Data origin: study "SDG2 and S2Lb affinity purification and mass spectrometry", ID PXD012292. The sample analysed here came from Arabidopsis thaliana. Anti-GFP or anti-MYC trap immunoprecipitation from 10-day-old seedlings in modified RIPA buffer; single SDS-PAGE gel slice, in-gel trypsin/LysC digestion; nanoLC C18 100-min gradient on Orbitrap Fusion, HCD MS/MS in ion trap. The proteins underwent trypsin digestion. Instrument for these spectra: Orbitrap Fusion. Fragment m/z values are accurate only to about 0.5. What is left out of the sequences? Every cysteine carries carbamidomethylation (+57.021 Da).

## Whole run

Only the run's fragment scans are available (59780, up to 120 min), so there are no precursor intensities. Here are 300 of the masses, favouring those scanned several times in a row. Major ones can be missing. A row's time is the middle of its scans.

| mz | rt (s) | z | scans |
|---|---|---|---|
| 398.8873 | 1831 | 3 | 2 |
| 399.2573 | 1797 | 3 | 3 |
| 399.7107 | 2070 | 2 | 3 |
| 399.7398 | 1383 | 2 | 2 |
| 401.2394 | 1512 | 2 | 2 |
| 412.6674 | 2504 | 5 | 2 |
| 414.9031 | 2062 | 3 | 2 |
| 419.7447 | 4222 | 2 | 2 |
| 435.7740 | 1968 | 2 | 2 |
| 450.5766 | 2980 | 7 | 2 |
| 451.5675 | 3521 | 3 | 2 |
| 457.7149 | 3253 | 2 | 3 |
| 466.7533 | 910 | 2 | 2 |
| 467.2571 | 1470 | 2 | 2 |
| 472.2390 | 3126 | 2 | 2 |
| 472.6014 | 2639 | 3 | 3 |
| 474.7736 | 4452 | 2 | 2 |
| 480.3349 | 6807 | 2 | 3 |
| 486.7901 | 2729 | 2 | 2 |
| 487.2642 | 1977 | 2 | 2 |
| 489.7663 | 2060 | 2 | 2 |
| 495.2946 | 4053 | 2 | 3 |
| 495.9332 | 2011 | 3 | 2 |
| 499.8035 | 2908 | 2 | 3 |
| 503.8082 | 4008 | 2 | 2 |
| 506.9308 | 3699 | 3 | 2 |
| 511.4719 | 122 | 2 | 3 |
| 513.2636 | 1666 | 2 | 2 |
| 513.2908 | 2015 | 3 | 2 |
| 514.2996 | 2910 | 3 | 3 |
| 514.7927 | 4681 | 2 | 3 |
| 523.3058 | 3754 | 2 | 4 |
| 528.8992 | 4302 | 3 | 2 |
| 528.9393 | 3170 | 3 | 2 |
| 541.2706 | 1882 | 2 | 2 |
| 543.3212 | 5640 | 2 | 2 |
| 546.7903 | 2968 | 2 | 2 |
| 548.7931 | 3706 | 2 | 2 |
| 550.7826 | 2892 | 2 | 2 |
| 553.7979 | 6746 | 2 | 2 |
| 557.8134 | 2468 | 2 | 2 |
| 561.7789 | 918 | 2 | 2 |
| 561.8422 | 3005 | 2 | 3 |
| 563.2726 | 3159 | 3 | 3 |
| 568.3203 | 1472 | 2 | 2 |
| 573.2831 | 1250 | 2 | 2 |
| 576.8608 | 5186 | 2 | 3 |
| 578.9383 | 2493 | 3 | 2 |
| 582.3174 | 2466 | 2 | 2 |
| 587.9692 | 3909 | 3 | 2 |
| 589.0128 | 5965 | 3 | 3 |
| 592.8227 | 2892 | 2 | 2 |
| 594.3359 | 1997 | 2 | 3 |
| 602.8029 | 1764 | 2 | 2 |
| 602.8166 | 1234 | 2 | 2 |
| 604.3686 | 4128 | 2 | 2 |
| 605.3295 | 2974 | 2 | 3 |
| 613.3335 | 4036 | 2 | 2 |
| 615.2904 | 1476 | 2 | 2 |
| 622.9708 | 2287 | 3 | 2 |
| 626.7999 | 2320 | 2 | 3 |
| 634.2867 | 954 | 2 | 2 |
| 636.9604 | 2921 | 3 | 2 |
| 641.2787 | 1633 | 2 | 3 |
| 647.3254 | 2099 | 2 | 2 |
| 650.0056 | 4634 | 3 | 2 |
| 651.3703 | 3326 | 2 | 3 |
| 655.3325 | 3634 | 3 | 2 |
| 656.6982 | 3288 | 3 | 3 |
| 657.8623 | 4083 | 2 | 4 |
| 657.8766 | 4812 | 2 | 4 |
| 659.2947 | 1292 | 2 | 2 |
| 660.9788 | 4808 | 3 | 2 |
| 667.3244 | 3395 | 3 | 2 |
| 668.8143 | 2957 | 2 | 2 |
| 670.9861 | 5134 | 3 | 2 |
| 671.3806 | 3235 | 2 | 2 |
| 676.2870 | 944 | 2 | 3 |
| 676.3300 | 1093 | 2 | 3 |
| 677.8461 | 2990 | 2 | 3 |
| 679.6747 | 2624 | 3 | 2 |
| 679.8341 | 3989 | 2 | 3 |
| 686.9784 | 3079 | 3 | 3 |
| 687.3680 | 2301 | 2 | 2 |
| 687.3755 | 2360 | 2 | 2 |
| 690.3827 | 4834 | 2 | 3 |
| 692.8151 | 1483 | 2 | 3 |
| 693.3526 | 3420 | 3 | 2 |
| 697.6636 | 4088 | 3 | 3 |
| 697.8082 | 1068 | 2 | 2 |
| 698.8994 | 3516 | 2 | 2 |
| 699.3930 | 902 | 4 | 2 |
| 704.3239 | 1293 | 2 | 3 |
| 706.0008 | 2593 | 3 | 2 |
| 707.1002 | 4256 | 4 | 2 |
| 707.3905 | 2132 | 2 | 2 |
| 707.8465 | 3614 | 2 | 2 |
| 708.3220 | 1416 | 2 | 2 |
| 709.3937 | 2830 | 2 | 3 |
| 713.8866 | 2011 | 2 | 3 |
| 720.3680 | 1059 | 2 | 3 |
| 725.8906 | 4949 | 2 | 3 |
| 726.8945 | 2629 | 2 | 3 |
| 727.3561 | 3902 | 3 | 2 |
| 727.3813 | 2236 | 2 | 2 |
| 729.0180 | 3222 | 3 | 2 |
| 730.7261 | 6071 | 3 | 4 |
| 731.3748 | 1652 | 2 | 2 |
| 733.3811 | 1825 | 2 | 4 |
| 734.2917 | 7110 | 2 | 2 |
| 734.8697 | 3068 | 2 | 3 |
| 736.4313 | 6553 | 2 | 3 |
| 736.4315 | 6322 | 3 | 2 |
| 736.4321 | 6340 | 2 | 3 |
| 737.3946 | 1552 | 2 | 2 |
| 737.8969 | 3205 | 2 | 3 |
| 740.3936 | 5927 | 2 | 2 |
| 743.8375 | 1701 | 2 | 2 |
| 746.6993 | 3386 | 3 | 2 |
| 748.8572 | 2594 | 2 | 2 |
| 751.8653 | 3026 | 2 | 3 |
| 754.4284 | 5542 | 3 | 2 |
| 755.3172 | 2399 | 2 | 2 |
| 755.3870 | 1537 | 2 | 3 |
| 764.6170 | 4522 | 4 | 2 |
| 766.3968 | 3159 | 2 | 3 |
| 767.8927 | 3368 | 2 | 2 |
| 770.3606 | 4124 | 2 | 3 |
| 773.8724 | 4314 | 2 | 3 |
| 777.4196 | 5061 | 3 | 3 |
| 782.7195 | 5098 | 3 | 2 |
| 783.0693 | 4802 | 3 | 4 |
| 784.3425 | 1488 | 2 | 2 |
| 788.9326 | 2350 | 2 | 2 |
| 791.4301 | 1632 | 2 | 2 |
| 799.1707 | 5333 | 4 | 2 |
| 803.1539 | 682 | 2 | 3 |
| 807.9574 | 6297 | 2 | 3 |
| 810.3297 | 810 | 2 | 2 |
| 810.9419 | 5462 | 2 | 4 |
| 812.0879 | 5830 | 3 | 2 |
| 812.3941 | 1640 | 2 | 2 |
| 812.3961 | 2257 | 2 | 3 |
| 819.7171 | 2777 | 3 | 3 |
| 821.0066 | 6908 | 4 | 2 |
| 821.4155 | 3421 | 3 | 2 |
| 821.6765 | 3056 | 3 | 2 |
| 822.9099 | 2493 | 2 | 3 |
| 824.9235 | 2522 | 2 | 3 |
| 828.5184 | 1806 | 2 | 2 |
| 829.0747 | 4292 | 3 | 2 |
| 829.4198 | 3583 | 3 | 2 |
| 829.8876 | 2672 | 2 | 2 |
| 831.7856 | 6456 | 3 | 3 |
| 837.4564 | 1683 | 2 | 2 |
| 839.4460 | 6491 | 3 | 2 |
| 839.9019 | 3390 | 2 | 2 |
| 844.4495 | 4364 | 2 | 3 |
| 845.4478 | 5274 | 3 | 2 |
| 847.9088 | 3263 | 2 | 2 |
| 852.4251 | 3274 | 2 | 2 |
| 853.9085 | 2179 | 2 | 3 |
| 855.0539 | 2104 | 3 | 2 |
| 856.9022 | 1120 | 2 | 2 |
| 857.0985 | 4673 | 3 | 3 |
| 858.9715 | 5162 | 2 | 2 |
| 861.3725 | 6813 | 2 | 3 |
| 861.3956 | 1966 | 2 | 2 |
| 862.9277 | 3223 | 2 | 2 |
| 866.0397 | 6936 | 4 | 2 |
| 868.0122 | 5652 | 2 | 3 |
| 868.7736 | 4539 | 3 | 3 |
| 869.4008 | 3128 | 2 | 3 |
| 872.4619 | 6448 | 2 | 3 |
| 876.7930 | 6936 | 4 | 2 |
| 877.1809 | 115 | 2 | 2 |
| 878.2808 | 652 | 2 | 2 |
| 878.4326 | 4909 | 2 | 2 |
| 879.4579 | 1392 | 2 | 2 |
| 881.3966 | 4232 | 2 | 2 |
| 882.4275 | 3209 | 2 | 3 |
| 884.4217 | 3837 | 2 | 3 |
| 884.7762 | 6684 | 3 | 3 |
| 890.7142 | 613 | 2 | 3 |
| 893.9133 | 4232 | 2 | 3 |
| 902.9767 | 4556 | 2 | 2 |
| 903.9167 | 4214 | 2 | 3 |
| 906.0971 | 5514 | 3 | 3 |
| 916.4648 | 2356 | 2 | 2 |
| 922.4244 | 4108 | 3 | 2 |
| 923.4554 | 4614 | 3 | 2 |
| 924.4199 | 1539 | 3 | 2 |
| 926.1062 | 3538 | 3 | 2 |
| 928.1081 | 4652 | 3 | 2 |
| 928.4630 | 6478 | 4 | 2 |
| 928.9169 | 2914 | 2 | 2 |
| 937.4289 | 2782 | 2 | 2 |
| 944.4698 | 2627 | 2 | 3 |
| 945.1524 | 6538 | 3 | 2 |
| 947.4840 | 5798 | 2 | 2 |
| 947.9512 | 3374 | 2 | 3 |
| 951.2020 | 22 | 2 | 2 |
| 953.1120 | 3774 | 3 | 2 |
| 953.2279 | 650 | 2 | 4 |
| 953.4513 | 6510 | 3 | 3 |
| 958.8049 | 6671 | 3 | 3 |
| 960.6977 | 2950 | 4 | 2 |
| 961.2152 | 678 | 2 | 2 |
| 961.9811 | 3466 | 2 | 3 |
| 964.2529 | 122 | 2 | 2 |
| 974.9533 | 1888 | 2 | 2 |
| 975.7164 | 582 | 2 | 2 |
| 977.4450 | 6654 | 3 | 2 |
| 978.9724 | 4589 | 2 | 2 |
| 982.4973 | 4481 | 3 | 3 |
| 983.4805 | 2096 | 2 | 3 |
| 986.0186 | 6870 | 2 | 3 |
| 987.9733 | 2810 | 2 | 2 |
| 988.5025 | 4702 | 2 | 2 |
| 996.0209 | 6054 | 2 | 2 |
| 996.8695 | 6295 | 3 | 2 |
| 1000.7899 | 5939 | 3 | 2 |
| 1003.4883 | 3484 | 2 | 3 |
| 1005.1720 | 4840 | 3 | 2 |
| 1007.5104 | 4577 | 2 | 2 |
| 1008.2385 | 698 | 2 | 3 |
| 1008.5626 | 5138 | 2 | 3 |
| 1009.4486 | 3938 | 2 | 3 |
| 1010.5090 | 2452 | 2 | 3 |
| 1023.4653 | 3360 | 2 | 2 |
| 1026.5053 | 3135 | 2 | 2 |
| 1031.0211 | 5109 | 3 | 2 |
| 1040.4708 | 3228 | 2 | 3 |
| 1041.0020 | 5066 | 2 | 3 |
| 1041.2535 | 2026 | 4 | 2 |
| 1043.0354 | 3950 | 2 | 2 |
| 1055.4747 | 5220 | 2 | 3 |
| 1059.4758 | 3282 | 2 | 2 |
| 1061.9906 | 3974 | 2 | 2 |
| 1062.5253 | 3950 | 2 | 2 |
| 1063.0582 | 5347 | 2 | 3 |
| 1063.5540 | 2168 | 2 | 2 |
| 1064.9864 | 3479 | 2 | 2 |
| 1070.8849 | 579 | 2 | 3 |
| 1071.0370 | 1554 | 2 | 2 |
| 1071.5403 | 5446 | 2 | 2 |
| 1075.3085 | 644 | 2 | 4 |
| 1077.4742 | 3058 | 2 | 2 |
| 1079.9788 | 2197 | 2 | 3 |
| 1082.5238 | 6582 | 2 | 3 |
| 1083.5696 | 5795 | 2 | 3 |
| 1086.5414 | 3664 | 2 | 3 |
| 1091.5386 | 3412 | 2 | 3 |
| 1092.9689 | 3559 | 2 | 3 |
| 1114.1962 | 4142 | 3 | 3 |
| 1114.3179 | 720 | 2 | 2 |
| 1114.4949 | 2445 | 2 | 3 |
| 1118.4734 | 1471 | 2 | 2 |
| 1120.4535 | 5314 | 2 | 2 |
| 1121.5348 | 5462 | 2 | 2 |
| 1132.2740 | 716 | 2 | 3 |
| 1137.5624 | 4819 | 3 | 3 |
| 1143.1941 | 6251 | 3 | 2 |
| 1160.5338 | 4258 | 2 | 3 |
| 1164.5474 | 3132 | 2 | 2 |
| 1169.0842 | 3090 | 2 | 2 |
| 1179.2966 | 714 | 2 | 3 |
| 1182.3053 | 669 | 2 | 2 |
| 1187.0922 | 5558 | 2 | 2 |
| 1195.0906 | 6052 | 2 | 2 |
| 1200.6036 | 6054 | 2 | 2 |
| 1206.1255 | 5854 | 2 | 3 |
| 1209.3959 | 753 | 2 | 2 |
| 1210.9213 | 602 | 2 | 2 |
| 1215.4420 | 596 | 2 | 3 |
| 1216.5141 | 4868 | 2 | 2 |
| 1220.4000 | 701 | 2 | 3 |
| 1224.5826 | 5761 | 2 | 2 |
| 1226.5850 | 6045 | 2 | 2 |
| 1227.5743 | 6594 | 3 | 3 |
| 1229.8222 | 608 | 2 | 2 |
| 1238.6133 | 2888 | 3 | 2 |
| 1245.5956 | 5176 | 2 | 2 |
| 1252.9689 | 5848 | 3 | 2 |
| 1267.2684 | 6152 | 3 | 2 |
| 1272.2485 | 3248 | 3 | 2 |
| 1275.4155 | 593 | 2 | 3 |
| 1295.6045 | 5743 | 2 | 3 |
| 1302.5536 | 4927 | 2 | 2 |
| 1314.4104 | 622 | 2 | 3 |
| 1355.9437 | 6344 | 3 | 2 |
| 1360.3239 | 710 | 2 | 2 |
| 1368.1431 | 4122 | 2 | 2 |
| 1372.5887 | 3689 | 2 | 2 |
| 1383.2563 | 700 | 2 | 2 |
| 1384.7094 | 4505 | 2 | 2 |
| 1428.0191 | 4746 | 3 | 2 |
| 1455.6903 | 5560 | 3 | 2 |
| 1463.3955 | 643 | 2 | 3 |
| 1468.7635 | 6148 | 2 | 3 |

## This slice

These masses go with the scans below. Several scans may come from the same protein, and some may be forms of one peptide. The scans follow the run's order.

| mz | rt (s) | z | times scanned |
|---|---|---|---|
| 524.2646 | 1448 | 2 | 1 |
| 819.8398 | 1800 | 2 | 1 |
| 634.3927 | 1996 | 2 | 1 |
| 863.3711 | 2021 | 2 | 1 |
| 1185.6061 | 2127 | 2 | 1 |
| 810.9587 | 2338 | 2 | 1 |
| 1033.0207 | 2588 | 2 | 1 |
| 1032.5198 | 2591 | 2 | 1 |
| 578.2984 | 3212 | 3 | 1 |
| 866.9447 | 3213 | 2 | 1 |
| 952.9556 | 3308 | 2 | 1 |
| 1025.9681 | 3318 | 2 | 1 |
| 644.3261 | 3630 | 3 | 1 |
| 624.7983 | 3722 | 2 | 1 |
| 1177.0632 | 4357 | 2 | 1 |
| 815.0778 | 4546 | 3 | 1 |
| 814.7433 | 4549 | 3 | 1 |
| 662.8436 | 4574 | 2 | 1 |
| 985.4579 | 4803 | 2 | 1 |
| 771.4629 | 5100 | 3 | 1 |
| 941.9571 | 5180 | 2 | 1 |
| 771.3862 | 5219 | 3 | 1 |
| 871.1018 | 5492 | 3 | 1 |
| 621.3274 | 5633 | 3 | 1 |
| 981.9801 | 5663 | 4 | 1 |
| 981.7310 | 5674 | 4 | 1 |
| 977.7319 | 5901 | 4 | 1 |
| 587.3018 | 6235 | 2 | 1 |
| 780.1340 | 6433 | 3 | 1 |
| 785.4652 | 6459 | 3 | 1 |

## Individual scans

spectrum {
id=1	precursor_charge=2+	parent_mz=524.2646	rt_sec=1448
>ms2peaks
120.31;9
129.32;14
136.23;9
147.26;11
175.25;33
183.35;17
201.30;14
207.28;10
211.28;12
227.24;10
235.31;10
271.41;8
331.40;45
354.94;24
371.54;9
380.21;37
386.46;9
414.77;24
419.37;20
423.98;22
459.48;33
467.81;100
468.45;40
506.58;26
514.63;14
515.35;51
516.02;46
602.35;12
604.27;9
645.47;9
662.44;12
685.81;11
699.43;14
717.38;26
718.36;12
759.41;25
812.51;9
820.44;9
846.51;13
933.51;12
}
Suggested sequence: no confident match

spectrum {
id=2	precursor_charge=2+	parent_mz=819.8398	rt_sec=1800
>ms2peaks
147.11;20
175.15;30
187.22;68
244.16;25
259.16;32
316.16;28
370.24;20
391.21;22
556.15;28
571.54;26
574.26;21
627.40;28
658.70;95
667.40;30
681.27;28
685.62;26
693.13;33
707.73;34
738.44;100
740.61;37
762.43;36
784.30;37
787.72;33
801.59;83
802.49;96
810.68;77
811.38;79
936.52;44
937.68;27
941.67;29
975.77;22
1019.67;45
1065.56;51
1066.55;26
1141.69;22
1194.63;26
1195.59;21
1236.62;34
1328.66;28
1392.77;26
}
Suggested sequence: GEEEEEVVAM[Oxidation]EEDK
Certainty: firm
Other possibilities: none
Labelled peaks:
ion	m/z
y6+	738.44
b7+	802.49
p-H2O++	810.68
b2+	187.22
y9+	1065.56
y8+	936.52
y5+	667.40
b3+	316.16
y8+ isotope	937.68
y10+	1194.63
y9+ isotope	1066.55
y2-H2O+	244.16
y3+	391.21
b5+	574.26
y10+ isotope	1195.59
y1+	147.11

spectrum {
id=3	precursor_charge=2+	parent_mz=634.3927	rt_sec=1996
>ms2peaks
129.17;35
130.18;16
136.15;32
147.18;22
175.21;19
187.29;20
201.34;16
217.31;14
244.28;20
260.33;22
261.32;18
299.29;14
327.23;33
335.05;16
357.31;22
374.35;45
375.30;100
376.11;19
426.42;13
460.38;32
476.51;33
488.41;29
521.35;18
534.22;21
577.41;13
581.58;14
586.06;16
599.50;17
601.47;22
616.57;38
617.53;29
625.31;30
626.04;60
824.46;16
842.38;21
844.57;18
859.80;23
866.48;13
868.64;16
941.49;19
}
Suggested sequence: unknown

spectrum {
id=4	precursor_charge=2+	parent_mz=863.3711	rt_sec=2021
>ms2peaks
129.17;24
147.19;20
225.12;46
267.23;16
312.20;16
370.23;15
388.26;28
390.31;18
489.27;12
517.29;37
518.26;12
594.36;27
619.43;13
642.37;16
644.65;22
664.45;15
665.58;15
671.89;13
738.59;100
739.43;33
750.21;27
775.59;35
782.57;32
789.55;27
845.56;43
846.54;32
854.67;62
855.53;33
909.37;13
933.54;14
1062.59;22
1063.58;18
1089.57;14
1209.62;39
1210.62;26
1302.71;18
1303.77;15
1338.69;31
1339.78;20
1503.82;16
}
Suggested sequence: YSHEFEDSHGFGWK
Certainty: firm
Other possibilities: none
Labelled peaks:
ion	m/z
y12++	738.59
p-H2O++	854.67
y10+	1209.62
b4+	517.29
y11+	1338.69
b3+	388.26
y5+	594.36
y10+ isotope	1210.62
y1-H2O+	129.17
y9+	1062.59
y11+ isotope	1339.78
y1+	147.19
y9+ isotope	1063.58
y3+	390.31
b3-H2O+	370.23
b5+	664.45
y8+	933.54
b4+ isotope	518.26
a4+	489.27

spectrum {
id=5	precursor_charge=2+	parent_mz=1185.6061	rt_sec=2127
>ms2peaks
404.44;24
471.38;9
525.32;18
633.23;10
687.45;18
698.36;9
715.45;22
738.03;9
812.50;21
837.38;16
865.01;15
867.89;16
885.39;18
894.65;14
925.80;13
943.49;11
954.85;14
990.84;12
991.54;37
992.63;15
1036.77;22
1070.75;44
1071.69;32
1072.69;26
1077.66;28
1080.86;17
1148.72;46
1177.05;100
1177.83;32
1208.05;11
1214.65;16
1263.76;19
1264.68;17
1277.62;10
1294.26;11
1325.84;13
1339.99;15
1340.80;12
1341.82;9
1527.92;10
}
Suggested sequence: EVIENLKQEEEGKEPVDASVK
Certainty: good
Other possibilities: none
Labelled peaks:
ion	m/z
p-H2O++	1177.05
y4+	404.44
y7+	715.45
b6+	698.36
b4+	471.38

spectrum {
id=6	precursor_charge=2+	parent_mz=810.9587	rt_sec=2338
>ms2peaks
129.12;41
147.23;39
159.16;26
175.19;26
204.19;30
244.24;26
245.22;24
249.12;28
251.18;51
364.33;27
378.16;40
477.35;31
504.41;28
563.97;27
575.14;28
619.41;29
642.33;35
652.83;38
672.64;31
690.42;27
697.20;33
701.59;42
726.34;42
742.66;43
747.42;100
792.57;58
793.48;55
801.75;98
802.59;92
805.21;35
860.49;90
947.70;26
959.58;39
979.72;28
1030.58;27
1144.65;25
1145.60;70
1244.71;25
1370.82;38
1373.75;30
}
Suggested sequence: HLLLAIRNDEELGK
Certainty: firm
Other possibilities: none
Labelled peaks:
ion	m/z
p-H2O++	801.75
b2+	251.18
y13++	742.66
y1-H2O+	129.12
y1+	147.23
y12+	1370.82
b4+	477.35
y2+	204.19
b3+	364.33
y6+	690.42
y10-H2O++	563.97
y10+	1144.65

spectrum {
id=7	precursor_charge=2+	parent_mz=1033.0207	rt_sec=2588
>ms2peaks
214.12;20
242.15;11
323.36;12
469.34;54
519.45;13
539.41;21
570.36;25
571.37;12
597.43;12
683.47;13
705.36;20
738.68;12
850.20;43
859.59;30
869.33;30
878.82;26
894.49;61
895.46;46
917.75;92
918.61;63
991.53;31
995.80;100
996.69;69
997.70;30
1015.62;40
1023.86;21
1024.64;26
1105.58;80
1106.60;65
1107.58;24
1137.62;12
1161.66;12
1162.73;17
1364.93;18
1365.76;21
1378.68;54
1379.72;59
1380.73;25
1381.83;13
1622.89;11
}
Suggested sequence: LGATVEEGSDYCVITPPKK selected as M+1
Certainty: good
Other possibilities: none
Labelled peaks:
ion	m/z
y9+	1105.58
y9+ isotope	1106.60
y4+	469.34
y5+	570.36
p-H2O++	1023.86
a3+	214.12
y12+	1364.93
y6+	683.47
y14+	1622.89
b3+	242.15

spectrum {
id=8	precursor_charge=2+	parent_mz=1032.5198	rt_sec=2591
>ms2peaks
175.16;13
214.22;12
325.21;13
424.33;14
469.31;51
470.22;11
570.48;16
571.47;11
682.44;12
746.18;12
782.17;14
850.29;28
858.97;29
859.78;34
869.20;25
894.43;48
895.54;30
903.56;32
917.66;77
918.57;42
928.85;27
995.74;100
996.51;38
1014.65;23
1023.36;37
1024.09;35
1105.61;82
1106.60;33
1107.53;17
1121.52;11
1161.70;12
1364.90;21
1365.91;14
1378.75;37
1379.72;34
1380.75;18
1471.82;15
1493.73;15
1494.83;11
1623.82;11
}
Suggested sequence: LGATVEEGSDYCVITPPKK
Certainty: good
Other possibilities: none
Labelled peaks:
ion	m/z
y9+	1105.61
y4+	469.31
p-H2O++	1023.36
y9+ isotope	1106.60
y5+	570.48
y13+	1493.73
b5-H2O+	424.33
b4-H2O+	325.21
b7-H2O+	682.44
a3+	214.22
y4+ isotope	470.22
y13+ isotope	1494.83

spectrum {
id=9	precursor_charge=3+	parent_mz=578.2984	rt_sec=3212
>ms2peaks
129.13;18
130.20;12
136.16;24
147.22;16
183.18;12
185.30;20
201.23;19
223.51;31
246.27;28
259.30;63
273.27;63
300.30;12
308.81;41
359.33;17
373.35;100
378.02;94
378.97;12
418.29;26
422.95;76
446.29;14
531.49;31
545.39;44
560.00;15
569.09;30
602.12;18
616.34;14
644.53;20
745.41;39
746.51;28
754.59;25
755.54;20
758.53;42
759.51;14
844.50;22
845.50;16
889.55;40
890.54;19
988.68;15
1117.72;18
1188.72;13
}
Suggested sequence: HGHNVAEVMNLIGDVK
Certainty: firm
Other possibilities: none
Labelled peaks:
ion	m/z
b7++	373.35
b8++	422.95
b5++	273.27
b10++ or b5+	545.39
y7+	758.53
b6++	308.81
y8+	889.55
b7+	745.41
y5+	531.49
b4++	223.51
y2+	246.27
y4+	418.29
b8+	844.50
y6+	644.53
y8+ isotope	890.54
b11++	602.12
y1-H2O+	129.13
y10+	1117.72
y1+	147.22
y9+	988.68
y7+ isotope	759.51
b6+	616.34
b4+	446.29
y11+	1188.72

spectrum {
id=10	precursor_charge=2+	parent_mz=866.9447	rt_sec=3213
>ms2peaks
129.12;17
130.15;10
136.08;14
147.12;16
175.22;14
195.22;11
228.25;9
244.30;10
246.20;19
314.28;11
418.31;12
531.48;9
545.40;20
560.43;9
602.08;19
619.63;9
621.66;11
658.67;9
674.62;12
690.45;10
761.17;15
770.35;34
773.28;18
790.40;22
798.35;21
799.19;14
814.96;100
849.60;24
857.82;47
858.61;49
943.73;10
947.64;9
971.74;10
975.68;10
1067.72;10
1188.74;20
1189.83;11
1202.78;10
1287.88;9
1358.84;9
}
Same neutral mass as scan 9, at another charge and at about the same time. Recurring here: that scan's b11++, y1+, y2+, y4+, y5+ and y11+.
Suggested sequence: HGHNVAEVMNLIGDVK
Certainty: firm
Other possibilities: none
Labelled peaks:
ion	m/z
p-H2O++	857.82
y14++	770.35
y15++	798.35
b5+	545.40
y11+	1188.74
b11++	602.08
y2+	246.20
y1-H2O+	129.12
y1+	147.12
y14-H2O++	761.17
y4+	418.31
y11+ isotope	1189.83
b3-H2O+	314.28
b2+	195.22
b9+	975.68
b11+	1202.78
y5+	531.48
y12+	1287.88
b12++	658.67
y2-H2O+	228.25

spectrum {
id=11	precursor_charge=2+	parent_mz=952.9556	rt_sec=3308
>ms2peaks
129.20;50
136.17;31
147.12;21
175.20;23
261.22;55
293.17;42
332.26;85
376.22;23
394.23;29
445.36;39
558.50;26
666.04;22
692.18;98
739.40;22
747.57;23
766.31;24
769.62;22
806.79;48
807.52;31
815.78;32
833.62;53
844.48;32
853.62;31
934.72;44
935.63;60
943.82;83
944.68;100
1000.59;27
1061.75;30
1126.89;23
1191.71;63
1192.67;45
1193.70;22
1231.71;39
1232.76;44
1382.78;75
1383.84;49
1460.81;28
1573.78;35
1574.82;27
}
Suggested sequence: YETEPSHDWTTLIANK
Certainty: firm
Other possibilities: none
Labelled peaks:
ion	m/z
y12++	692.18
y3+	332.26
p-H2O++	943.82
y12+	1382.78
y2+	261.22
y1-H2O+	129.20
y12+ isotope	1383.84
b2+	293.17
y4+	445.36
b13+	1573.78
b7+	844.48
y9+	1061.75
b3+	394.23
b12+	1460.81
b13+ isotope	1574.82
y5+	558.50
y13-H2O++	747.57
b3-H2O+	376.22
y1+	147.12

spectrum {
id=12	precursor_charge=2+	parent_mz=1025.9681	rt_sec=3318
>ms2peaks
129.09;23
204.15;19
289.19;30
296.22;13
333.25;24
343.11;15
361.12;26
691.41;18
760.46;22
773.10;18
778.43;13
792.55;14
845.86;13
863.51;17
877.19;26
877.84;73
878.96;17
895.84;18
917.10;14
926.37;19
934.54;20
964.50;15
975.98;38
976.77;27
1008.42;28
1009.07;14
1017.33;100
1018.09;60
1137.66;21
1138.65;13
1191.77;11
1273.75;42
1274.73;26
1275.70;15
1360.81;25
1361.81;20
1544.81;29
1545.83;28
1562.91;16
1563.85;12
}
Suggested sequence: EACKW[Oxidation]SPELAAACEVWK
Certainty: good
Other possibilities: none
Labelled peaks:
ion	m/z
p-H2O++	1017.33
y11+	1273.75
y13-H2O+	1544.81
y11+ isotope	1274.73
b3+	361.12
y12+	1360.81
y2+ or a3+	333.25
b6-H2O+	760.46
y8+	934.54
y12+ isotope	1361.81
y15++	926.37
y13-H2O++	773.10
b5+	691.41
y7+	863.51
y13+	1562.91
b3-H2O+	343.11
y6+	792.55
y15-H2O++	917.10
b6+	778.43
y14++	845.86
y13+ isotope	1563.85

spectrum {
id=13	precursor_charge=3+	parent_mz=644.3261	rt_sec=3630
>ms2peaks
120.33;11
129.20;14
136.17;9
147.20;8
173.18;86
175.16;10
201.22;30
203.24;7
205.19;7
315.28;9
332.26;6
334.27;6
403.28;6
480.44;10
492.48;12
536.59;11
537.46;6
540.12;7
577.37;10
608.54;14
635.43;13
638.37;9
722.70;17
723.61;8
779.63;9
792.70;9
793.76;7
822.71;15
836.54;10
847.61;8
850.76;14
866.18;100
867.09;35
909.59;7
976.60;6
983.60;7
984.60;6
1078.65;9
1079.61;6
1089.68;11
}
Suggested sequence: SISSIDIHHFADLYNAK
Certainty: firm
Other possibilities: none
Labelled peaks:
ion	m/z
y15++	866.18
a2+	173.18
b2+	201.22
y12++	722.70
y14++	822.71
y5+ or y10++	608.54
y1-H2O+	129.20
immonium F	120.33
y9+	1078.65
y3-NH3+	315.28
immonium Y	136.17
y1+	147.20
y9++	540.12
y9+ isotope	1079.61
y3+	332.26

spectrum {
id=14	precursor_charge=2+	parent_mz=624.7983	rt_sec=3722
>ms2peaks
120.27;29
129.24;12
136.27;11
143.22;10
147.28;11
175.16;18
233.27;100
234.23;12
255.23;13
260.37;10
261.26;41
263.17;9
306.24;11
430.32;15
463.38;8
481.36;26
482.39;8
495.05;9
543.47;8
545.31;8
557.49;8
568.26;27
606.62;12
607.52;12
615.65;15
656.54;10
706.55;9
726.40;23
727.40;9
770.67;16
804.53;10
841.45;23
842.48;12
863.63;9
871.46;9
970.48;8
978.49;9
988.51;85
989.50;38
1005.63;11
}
Suggested sequence: FIFDSASPEHV
Certainty: firm
Other possibilities: none
Labelled peaks:
ion	m/z
a2+	233.27
y9+	988.51
b2+	261.26
y9+ isotope	989.50
y5+	568.26
y4+	481.36
y7+	726.40
y8+	841.45
y2+	255.23
y8+ isotope	842.48
y7+ isotope	727.40
y9++	495.05
y4+ isotope	482.39
y9-H2O+	970.48
y4-H2O+	463.38

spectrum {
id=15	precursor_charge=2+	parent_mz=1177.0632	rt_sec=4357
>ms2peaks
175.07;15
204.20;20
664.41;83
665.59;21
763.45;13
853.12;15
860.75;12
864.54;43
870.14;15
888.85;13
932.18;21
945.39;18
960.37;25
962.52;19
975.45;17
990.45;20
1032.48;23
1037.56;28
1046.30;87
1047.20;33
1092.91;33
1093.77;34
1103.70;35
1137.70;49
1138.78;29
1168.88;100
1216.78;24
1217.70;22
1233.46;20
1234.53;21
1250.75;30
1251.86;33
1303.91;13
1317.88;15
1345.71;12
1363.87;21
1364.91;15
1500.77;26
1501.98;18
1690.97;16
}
Suggested sequence: FDGGNSAGFHLLTGDTVPASFSR
Certainty: firm
Other possibilities: none
Labelled peaks:
ion	m/z
y21++	1046.30
y6+	664.41
y11+	1137.70
y8+	864.54
y22++ or b11+	1103.70
y12+	1250.75
y11+ isotope	1138.78
y14+	1500.77
b12+	1216.78
b12+ isotope	1217.70
y6+ isotope	665.59
y13+	1363.87
y18++	932.18
b10+	990.45
a10+ or y9-NH3+	962.52
b13+	1317.88
y16++	853.12
y13+ isotope	1364.91
y1+	175.07
y17++	888.85
y7+	763.45

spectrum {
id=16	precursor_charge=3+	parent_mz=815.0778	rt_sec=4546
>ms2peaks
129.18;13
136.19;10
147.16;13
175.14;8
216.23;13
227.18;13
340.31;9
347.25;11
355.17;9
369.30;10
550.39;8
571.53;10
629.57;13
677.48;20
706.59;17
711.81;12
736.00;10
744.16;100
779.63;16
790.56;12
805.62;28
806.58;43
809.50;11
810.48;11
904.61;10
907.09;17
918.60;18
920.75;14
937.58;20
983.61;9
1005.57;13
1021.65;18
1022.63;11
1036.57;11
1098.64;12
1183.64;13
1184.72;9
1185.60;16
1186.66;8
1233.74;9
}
Suggested sequence: VLGVHMCGEDSPEIIQGFGVAVK selected as M+1
Certainty: good
Other possibilities: none
Labelled peaks:
ion	m/z
y21+++	744.16
y8+	805.62
y7+	677.48
y9+	918.60
b13++	706.59
b11+	1185.60
y1+	147.16
y1-H2O+	129.18
y12++	629.57
b10+	1098.64
b15-H2O++	810.48
b4+	369.30
b9+	983.61
b11+ isotope	1186.66

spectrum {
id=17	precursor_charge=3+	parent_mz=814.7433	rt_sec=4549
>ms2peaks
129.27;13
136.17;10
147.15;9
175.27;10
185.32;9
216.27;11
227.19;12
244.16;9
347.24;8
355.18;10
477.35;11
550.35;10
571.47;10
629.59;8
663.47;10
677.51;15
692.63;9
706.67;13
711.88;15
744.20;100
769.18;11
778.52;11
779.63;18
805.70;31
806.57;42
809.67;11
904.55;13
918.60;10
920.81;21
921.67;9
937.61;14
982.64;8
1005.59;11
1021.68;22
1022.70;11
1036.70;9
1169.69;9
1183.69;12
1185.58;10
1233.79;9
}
Suggested sequence: VLGVHMCGEDSPEIIQGFGVAVK
Certainty: good
Other possibilities: none
Labelled peaks:
ion	m/z
y21+++	744.20
y8+	805.70
y7+	677.51
b13++	706.67
b11+	1185.58
y9+	918.60
y1+	147.15
b4++ or a2+	185.32
y12++	629.59

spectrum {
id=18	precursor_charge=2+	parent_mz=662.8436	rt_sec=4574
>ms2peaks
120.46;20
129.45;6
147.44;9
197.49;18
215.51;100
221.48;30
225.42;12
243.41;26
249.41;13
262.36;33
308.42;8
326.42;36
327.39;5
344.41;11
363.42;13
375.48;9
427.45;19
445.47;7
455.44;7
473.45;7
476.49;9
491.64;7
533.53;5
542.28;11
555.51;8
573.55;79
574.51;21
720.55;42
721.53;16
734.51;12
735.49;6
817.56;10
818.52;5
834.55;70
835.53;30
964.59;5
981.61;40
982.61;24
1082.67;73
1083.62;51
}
Suggested sequence: EITFNFPTIDK
Certainty: firm
Other possibilities: none
Labelled peaks:
ion	m/z
a2+	215.51
y5+	573.55
y9+	1082.67
y7+	834.55
y9+ isotope	1083.62
y6+	720.55
y8+	981.61
b3-H2O+	326.42
y2+	262.36
y7+ isotope	835.53
b2+	243.41
y8+ isotope	982.61
y5+ isotope	574.51
immonium F	120.46
y6+ isotope	721.53
b6-H2O+	734.51
b2-H2O+	225.42
y9++	542.28
b3+	344.41
y7-NH3+	817.56
y3+	375.48
y1+	147.44
y4+	476.49
y5-H2O+	555.51
b4-H2O+	473.45
y1-H2O+	129.45
y7-NH3+ isotope	818.52
y8-NH3+	964.59

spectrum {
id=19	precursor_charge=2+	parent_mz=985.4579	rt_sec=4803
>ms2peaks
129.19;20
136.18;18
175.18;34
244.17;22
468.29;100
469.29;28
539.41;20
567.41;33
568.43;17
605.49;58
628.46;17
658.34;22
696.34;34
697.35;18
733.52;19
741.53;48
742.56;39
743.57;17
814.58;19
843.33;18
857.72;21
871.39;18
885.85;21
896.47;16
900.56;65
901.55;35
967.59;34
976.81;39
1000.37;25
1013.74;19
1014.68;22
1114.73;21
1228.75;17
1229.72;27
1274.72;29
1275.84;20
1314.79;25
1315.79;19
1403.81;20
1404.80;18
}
Suggested sequence: [Gln->pyro-Glu]-QLGADVECTLGTNCPPVR
Certainty: firm
Other possibilities: none
Labelled peaks:
ion	m/z
b5+	468.29
y8+	900.56
p-H2O++	976.81
y8+ isotope	901.55
y1+	175.18
b7+	696.34
b6+	567.41
y11+	1274.72
b5+ isotope	469.29
y10+	1114.73
a6+	539.41
y12+	1403.81
y11+ isotope	1275.84
y9+	1013.74
b7+ isotope	697.35
y12+ isotope	1404.80
b12+	1228.75
y5+	628.46

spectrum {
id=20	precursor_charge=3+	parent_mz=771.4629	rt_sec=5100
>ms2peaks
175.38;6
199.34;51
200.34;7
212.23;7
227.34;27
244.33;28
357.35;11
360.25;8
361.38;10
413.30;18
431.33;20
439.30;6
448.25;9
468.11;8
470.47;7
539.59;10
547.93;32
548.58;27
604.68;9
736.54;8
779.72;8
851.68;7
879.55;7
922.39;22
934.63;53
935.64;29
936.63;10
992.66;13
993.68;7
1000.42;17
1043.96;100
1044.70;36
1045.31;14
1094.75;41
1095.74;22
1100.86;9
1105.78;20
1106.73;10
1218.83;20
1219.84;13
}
Suggested sequence: LLSGVTIAHGGVLPNINSVLLPK
Certainty: good
Other possibilities: none
Labelled peaks:
ion	m/z
y21++	1043.96
a2+	199.34
y10+	1094.75
y10++	547.93
y2+	244.33
b2+	227.34
y18++ or b19++	922.39
y10+ isotope	1095.74
b12+	1105.78
b13+	1218.83
y20++	1000.42
b13+ isotope	1219.84
y3+	357.35
b12+ isotope	1106.73
y11++	604.68
y15++	779.72

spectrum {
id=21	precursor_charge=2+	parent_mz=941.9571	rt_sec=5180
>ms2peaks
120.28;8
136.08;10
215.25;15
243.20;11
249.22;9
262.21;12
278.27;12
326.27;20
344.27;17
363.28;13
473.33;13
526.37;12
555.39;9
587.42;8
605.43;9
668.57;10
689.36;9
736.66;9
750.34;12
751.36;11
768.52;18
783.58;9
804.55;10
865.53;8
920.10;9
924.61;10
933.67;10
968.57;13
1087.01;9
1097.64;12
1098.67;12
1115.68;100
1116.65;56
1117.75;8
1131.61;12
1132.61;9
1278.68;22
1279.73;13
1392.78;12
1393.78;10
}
Suggested sequence: unknown

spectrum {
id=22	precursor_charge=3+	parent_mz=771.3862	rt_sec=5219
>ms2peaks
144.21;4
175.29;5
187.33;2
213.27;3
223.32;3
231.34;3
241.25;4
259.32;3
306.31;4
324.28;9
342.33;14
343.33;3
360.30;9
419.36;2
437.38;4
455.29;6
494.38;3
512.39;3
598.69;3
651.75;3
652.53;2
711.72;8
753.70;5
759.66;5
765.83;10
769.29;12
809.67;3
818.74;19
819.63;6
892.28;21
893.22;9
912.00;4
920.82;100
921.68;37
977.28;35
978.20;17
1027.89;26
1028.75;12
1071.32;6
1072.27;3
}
Suggested sequence: [Acetyl]-ESTLGFVDLLRDDYVEKDR
Certainty: good
Other possibilities: none
Labelled peaks:
ion	m/z
y15++	920.82
y16++	977.28
y17++	1027.89
y14++	892.28
y13++	818.74
y12++	769.29
b3+	360.30
y11++	711.72
b4-H2O+	455.29
y18++	1071.32
y1+	175.29
a1+	144.21

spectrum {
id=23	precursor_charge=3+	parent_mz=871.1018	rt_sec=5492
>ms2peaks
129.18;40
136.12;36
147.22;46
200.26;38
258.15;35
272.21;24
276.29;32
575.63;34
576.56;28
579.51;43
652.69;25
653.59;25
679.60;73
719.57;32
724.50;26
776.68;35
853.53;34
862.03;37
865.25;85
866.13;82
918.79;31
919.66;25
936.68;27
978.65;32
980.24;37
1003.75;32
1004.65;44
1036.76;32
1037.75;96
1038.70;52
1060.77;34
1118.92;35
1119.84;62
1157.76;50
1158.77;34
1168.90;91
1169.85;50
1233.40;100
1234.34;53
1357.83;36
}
Suggested sequence: unassigned

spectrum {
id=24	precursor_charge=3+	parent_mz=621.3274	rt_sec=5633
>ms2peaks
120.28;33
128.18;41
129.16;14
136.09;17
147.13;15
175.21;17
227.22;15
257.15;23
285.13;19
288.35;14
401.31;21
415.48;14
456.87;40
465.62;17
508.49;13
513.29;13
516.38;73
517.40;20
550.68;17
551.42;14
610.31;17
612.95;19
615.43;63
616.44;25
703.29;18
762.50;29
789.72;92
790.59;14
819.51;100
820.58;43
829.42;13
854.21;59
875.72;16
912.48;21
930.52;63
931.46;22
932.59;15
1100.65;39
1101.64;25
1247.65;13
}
Suggested sequence: [Acetyl]-LEGDRESTLGFVDLLR
Certainty: good
Other possibilities: none
Labelled peaks:
ion	m/z
y7+	819.51
y14++	789.72
y4+	516.38
y5+	615.43
b8+	930.52
y15++	854.21
y7+ isotope	820.58
a1+	128.18
b8-H2O++	456.87
b10+	1100.65
immonium F	120.28
y6+	762.50
y5+ isotope	616.44
b10+ isotope	1101.64
a2+	257.15
b8+ isotope	931.46
y3+	401.31
b8-H2O+	912.48
b2+	285.13
y12++	703.29
y1+	175.21
b8++	465.62
b10++	550.68
b7++	415.48
y2+	288.35
y9-H2O++	508.49
b7+	829.42
b9-H2O++	513.29
b11+	1247.65

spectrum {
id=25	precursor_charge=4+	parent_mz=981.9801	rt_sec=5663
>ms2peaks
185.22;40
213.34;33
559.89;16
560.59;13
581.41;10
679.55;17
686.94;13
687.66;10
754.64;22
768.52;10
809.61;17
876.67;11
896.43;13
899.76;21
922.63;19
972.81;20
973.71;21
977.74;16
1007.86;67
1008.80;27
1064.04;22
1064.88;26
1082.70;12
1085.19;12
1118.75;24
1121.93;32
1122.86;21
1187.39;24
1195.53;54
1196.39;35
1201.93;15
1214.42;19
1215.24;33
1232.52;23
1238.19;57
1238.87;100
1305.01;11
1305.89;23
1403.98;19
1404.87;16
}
Suggested sequence: VLACDLHSGQSM[Oxidation]GYFDIPVDHVYGQPVILDYLASK selected as M+1
Certainty: fair
Other possibilities: VLACDLHSGQSM[Oxidation]GYFDIPVDHVYGQ[Deamidated]PVILDYLASK (speculative)
Labelled peaks (top candidate):
ion	m/z
y18++	1007.86
y33+++	1238.19
y21++	1195.53
a2+	185.22
b2+	213.34
y20++	1121.93
y10+	1118.75
y19++	1064.04
b16++	899.76
y32+++	1214.42
y8+	922.63
b25++	1403.98
y7+	809.61
y6-NH3+	679.55
y10++	559.89
b8+	896.43
b13++	686.94
y29+++	1085.19
b14++	768.52
y5+	581.41

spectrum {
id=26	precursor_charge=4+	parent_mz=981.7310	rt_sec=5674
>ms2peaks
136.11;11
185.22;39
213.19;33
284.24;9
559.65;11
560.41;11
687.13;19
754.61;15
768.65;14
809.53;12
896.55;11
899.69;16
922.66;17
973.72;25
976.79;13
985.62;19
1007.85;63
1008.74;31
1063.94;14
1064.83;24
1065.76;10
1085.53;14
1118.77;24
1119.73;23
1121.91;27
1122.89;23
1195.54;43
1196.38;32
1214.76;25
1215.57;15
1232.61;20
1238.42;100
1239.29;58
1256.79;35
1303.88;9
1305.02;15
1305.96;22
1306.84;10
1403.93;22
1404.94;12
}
Suggested sequence: VLACDLHSGQSM[Oxidation]GYFDIPVDHVYGQPVILDYLASK
Certainty: good
Other possibilities: none
Labelled peaks:
ion	m/z
y33+++	1238.42
y18++	1007.85
y21++	1195.54
a2+	185.22
b2+	213.19
y20++	1121.91
y10+	1118.77
b25++	1403.93
b13++	687.13
y8+	922.66
b16++	899.69
y23++	1305.02
b14++	768.65
y7+ or b7+	809.53
b8+	896.55
immonium Y	136.11
y12+	1303.88
b3+	284.24

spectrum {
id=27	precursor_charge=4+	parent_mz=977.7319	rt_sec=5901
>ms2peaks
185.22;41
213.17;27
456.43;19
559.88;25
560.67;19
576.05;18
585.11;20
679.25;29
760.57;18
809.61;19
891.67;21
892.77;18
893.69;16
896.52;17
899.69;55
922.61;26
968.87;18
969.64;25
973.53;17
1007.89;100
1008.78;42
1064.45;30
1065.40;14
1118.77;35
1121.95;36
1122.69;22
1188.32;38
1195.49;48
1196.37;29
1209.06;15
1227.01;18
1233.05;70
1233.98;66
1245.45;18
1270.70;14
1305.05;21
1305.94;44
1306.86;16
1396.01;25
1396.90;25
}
Relative to scan 26, this peptide measures about 16.00 Da lighter. Shared peaks include scan 26's b2+, b8+, y8+, y10+, y18++, y20++, y21++ and y23++. Moved by the same mass, divided by the ion's charge: that scan's b14++ to 760.57, b16++ to 891.67, b25++ to 1396.01, y33+++ to 1233.05.
Suggested sequence: VLACDLHSGQSMGYFDIPVDHVYGQPVILDYLASK
Certainty: good
Other possibilities: none
Labelled peaks:
ion	m/z
y18++	1007.89
y33+++	1233.05
y21++	1195.49
a2+	185.22
y20++	1121.95
y10+	1118.77
y19++	1064.45
b13++ or y6-NH3+	679.25
b2+	213.17
y8+	922.61
b25++	1396.01
y10++	559.88
b16++	891.67
y23++	1305.05
b11++	585.11
y7+ or b7+	809.61
b14++	760.57
b8+	896.52
p-H2O++++	973.53
y32+++	1209.06
y34+++	1270.70

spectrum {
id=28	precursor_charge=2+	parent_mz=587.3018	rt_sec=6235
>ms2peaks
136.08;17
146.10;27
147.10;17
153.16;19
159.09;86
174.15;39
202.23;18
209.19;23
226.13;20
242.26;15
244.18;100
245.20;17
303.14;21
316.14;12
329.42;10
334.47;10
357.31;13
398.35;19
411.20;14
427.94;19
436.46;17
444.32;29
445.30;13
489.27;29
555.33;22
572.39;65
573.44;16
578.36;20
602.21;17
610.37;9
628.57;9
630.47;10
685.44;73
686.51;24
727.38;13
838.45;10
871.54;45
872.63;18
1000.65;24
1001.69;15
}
Suggested sequence: [Acetyl]-MEWIQSLPK
Certainty: firm
Other possibilities: none
Labelled peaks:
ion	m/z
y2+	244.18
immonium W	159.09
y6+	685.44
y5+	572.39
y7+	871.54
b1+	174.15
b3+	489.27
y4+	444.32
a1+	146.10
y6+ isotope	686.51
y8+	1000.65
y5-NH3+	555.33
b2+	303.14
y2-H2O+	226.13
p-H2O++	578.36
y7+ isotope	872.63
y1+	147.10
b4+	602.21
y7++	436.46
y5+ isotope	573.44
y8+ isotope	1001.69
y3+	357.31

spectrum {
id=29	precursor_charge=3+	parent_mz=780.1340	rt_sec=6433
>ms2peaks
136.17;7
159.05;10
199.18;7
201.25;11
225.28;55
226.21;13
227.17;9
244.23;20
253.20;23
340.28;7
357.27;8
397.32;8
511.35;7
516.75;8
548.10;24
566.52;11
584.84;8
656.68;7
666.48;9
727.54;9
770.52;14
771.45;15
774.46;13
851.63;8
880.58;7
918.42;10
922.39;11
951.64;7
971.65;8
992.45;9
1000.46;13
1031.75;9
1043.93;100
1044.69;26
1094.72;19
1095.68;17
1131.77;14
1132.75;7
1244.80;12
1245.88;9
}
Compared with scan 20, this peptide measures about 26.01 Da heavier. The peaks in common include that scan's y2+, y3+, y10+, y10++, y20++ and y21++. Shifted by that mass: scan 20's b2+ to 253.20, b12+ to 1131.77, b13+ to 1244.80.
Suggested sequence: [Delta:H(2)C(2)]-LLSGVTIAHGGVLPNINSVLLPK
Certainty: fair
Other possibilities: none
Labelled peaks:
ion	m/z
y21++	1043.93
a2+	225.28
y10++	548.10
b2+	253.20
y2+	244.23
y10+	1094.72
y10+ isotope	1095.68
y7+	770.52
b12+	1131.77
y20++	1000.46
p-H2O+++	774.46
b13+	1244.80
y18++	922.39
b12++	566.52
b13+ isotope	1245.88
y19++	971.65
b11++	516.75
y3+	357.27
b4+	397.32
b12+ isotope	1132.75
b4++	199.18
y6+	656.68

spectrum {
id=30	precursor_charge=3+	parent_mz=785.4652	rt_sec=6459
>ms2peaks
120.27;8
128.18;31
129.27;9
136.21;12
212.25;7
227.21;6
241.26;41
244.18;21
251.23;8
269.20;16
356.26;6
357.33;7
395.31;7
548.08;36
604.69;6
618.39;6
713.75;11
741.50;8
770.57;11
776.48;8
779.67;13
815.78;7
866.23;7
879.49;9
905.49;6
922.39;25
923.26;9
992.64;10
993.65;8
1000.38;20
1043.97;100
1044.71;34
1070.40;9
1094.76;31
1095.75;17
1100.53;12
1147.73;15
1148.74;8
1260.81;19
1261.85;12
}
Suggested sequence: [Acetyl]-LLSGVTIAHGGVLPNINSVLLPK
Certainty: speculative
Other possibilities: none
Labelled peaks:
ion	m/z
y21++	1043.97
a2+	241.26
y10++	548.08
a1+	128.18
y10+	1094.76
y18++	922.39
y2+	244.18
y20++	1000.38
b13+	1260.81
y10+ isotope	1095.75
b2+	269.20
b12+	1147.73
b13+ isotope	1261.85
y22++	1100.53
y7+	770.57
b12+ isotope	1148.74
b2-H2O+	251.23
y3+	357.33
b4-H2O+	395.31
y2-NH3+	227.21
b3+	356.26
y11++	604.69

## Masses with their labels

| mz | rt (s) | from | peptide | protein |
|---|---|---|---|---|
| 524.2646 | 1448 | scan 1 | no label | - |
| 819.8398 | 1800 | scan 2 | GEEEEEVVAM[Oxidation]EEDK | Nucleolar protein 56 (A0A178WNA8) |
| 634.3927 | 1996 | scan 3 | no label | - |
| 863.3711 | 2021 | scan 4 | YSHEFEDSHGFGWK | EMB2360 |
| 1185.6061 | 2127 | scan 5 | EVIENLKQEEEGKEPVDASVK | Nucleolar protein 56 (A0A178WNA8) |
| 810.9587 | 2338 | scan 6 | HLLLAIRNDEELGK | At5g59870 |
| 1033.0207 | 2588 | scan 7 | LGATVEEGSDYCVITPPKK selected as M+1 | At2g45300 |
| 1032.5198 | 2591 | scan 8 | LGATVEEGSDYCVITPPKK | At2g45300 |
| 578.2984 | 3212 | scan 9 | HGHNVAEVMNLIGDVK | PRS5 (or a close relative) |
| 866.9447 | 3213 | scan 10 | HGHNVAEVMNLIGDVK | PRS5 (or a close relative) |
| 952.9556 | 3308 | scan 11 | YETEPSHDWTTLIANK | EMB2360 |
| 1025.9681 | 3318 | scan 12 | EACKW[Oxidation]SPELAAACEVWK | rbcL |
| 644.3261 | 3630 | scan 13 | SISSIDIHHFADLYNAK | MAPDA |
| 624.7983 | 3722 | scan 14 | FIFDSASPEHV | MAPDA |
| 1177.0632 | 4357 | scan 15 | FDGGNSAGFHLLTGDTVPASFSR | PRS5 |
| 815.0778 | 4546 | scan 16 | VLGVHMCGEDSPEIIQGFGVAVK selected as M+1 | EMB2360 |
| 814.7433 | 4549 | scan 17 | VLGVHMCGEDSPEIIQGFGVAVK | EMB2360 |
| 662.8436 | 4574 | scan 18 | EITFNFPTIDK | rbcL |
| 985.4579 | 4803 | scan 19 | [Gln->pyro-Glu]-QLGADVECTLGTNCPPVR | At2g45300 |
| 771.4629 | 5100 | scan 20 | LLSGVTIAHGGVLPNINSVLLPK | At5g59870 |
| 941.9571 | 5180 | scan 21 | no label | - |
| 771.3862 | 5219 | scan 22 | [Acetyl]-ESTLGFVDLLRDDYVEKDR | rbcL |
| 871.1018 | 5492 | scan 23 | no label | - |
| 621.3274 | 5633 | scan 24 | [Acetyl]-LEGDRESTLGFVDLLR | rbcL |
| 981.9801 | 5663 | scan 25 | VLACDLHSGQSM[Oxidation]GYFDIPVDHVYGQPVILDYLASK selected as M+1 (modification uncertain) | PRS5 |
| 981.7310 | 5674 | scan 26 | VLACDLHSGQSM[Oxidation]GYFDIPVDHVYGQPVILDYLASK | PRS5 |
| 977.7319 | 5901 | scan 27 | VLACDLHSGQSMGYFDIPVDHVYGQPVILDYLASK | PRS5 |
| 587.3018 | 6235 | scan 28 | [Acetyl]-MEWIQSLPK | MAPDA |
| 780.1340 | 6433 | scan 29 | [Delta:H(2)C(2)]-LLSGVTIAHGGVLPNINSVLLPK (uncertain) | At5g59870, if the peptide is right |
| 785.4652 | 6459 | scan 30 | [Acetyl]-LLSGVTIAHGGVLPNINSVLLPK (only a guess) | At5g59870, if the peptide is right |

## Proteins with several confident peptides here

- Scans 2 and 5: 2 peptides of Nucleolar protein 56 (At1g56110, A0A178WNA8). These scans cover residues 426-446 and 455-468 of its 522 residues.
- Scans 4, 11, 16 and 17: 3 peptides of Glutathione reductase, chloroplastic (EMB2360, P42770). These scans cover residues 152-181 and 492-514 of its 565 residues.
- Scans 6 and 20: 2 peptides of Probable histone H2A.7 (At5g59870, Q9FJE8). These scans cover residues 92-128 of its 150 residues. Scans 29 and 30 may belong here too.
- Scans 7, 8 and 19: 2 peptides of 3-phosphoshikimate 1-carboxyvinyltransferase, chloroplastic (At2g45300, P05466). These scans cover residues 218-235 and 449-467 of its 520 residues.
- Scans 9, 10, 15, 25, 26 and 27: 3 peptides of Ribose-phosphate pyrophosphokinase 5, chloroplastic (PRS5, O64888). These scans cover residues 42-64, 198-232 and 272-287 of its 394 residues. 1 of the peptides could also come from a close relative.
- Scans 12, 18, 22 and 24: 4 peptides of Ribulose bisphosphate carboxylase large chain (rbcL, O03042). These scans cover residues 335-358 and 447-474 of its 479 residues.
- Scans 13, 14 and 28: 3 peptides of N6-mAMP deaminase (MAPDA, Q8LPL7). These scans cover residues 1-9, 271-287 and 345-355 of its 355 residues.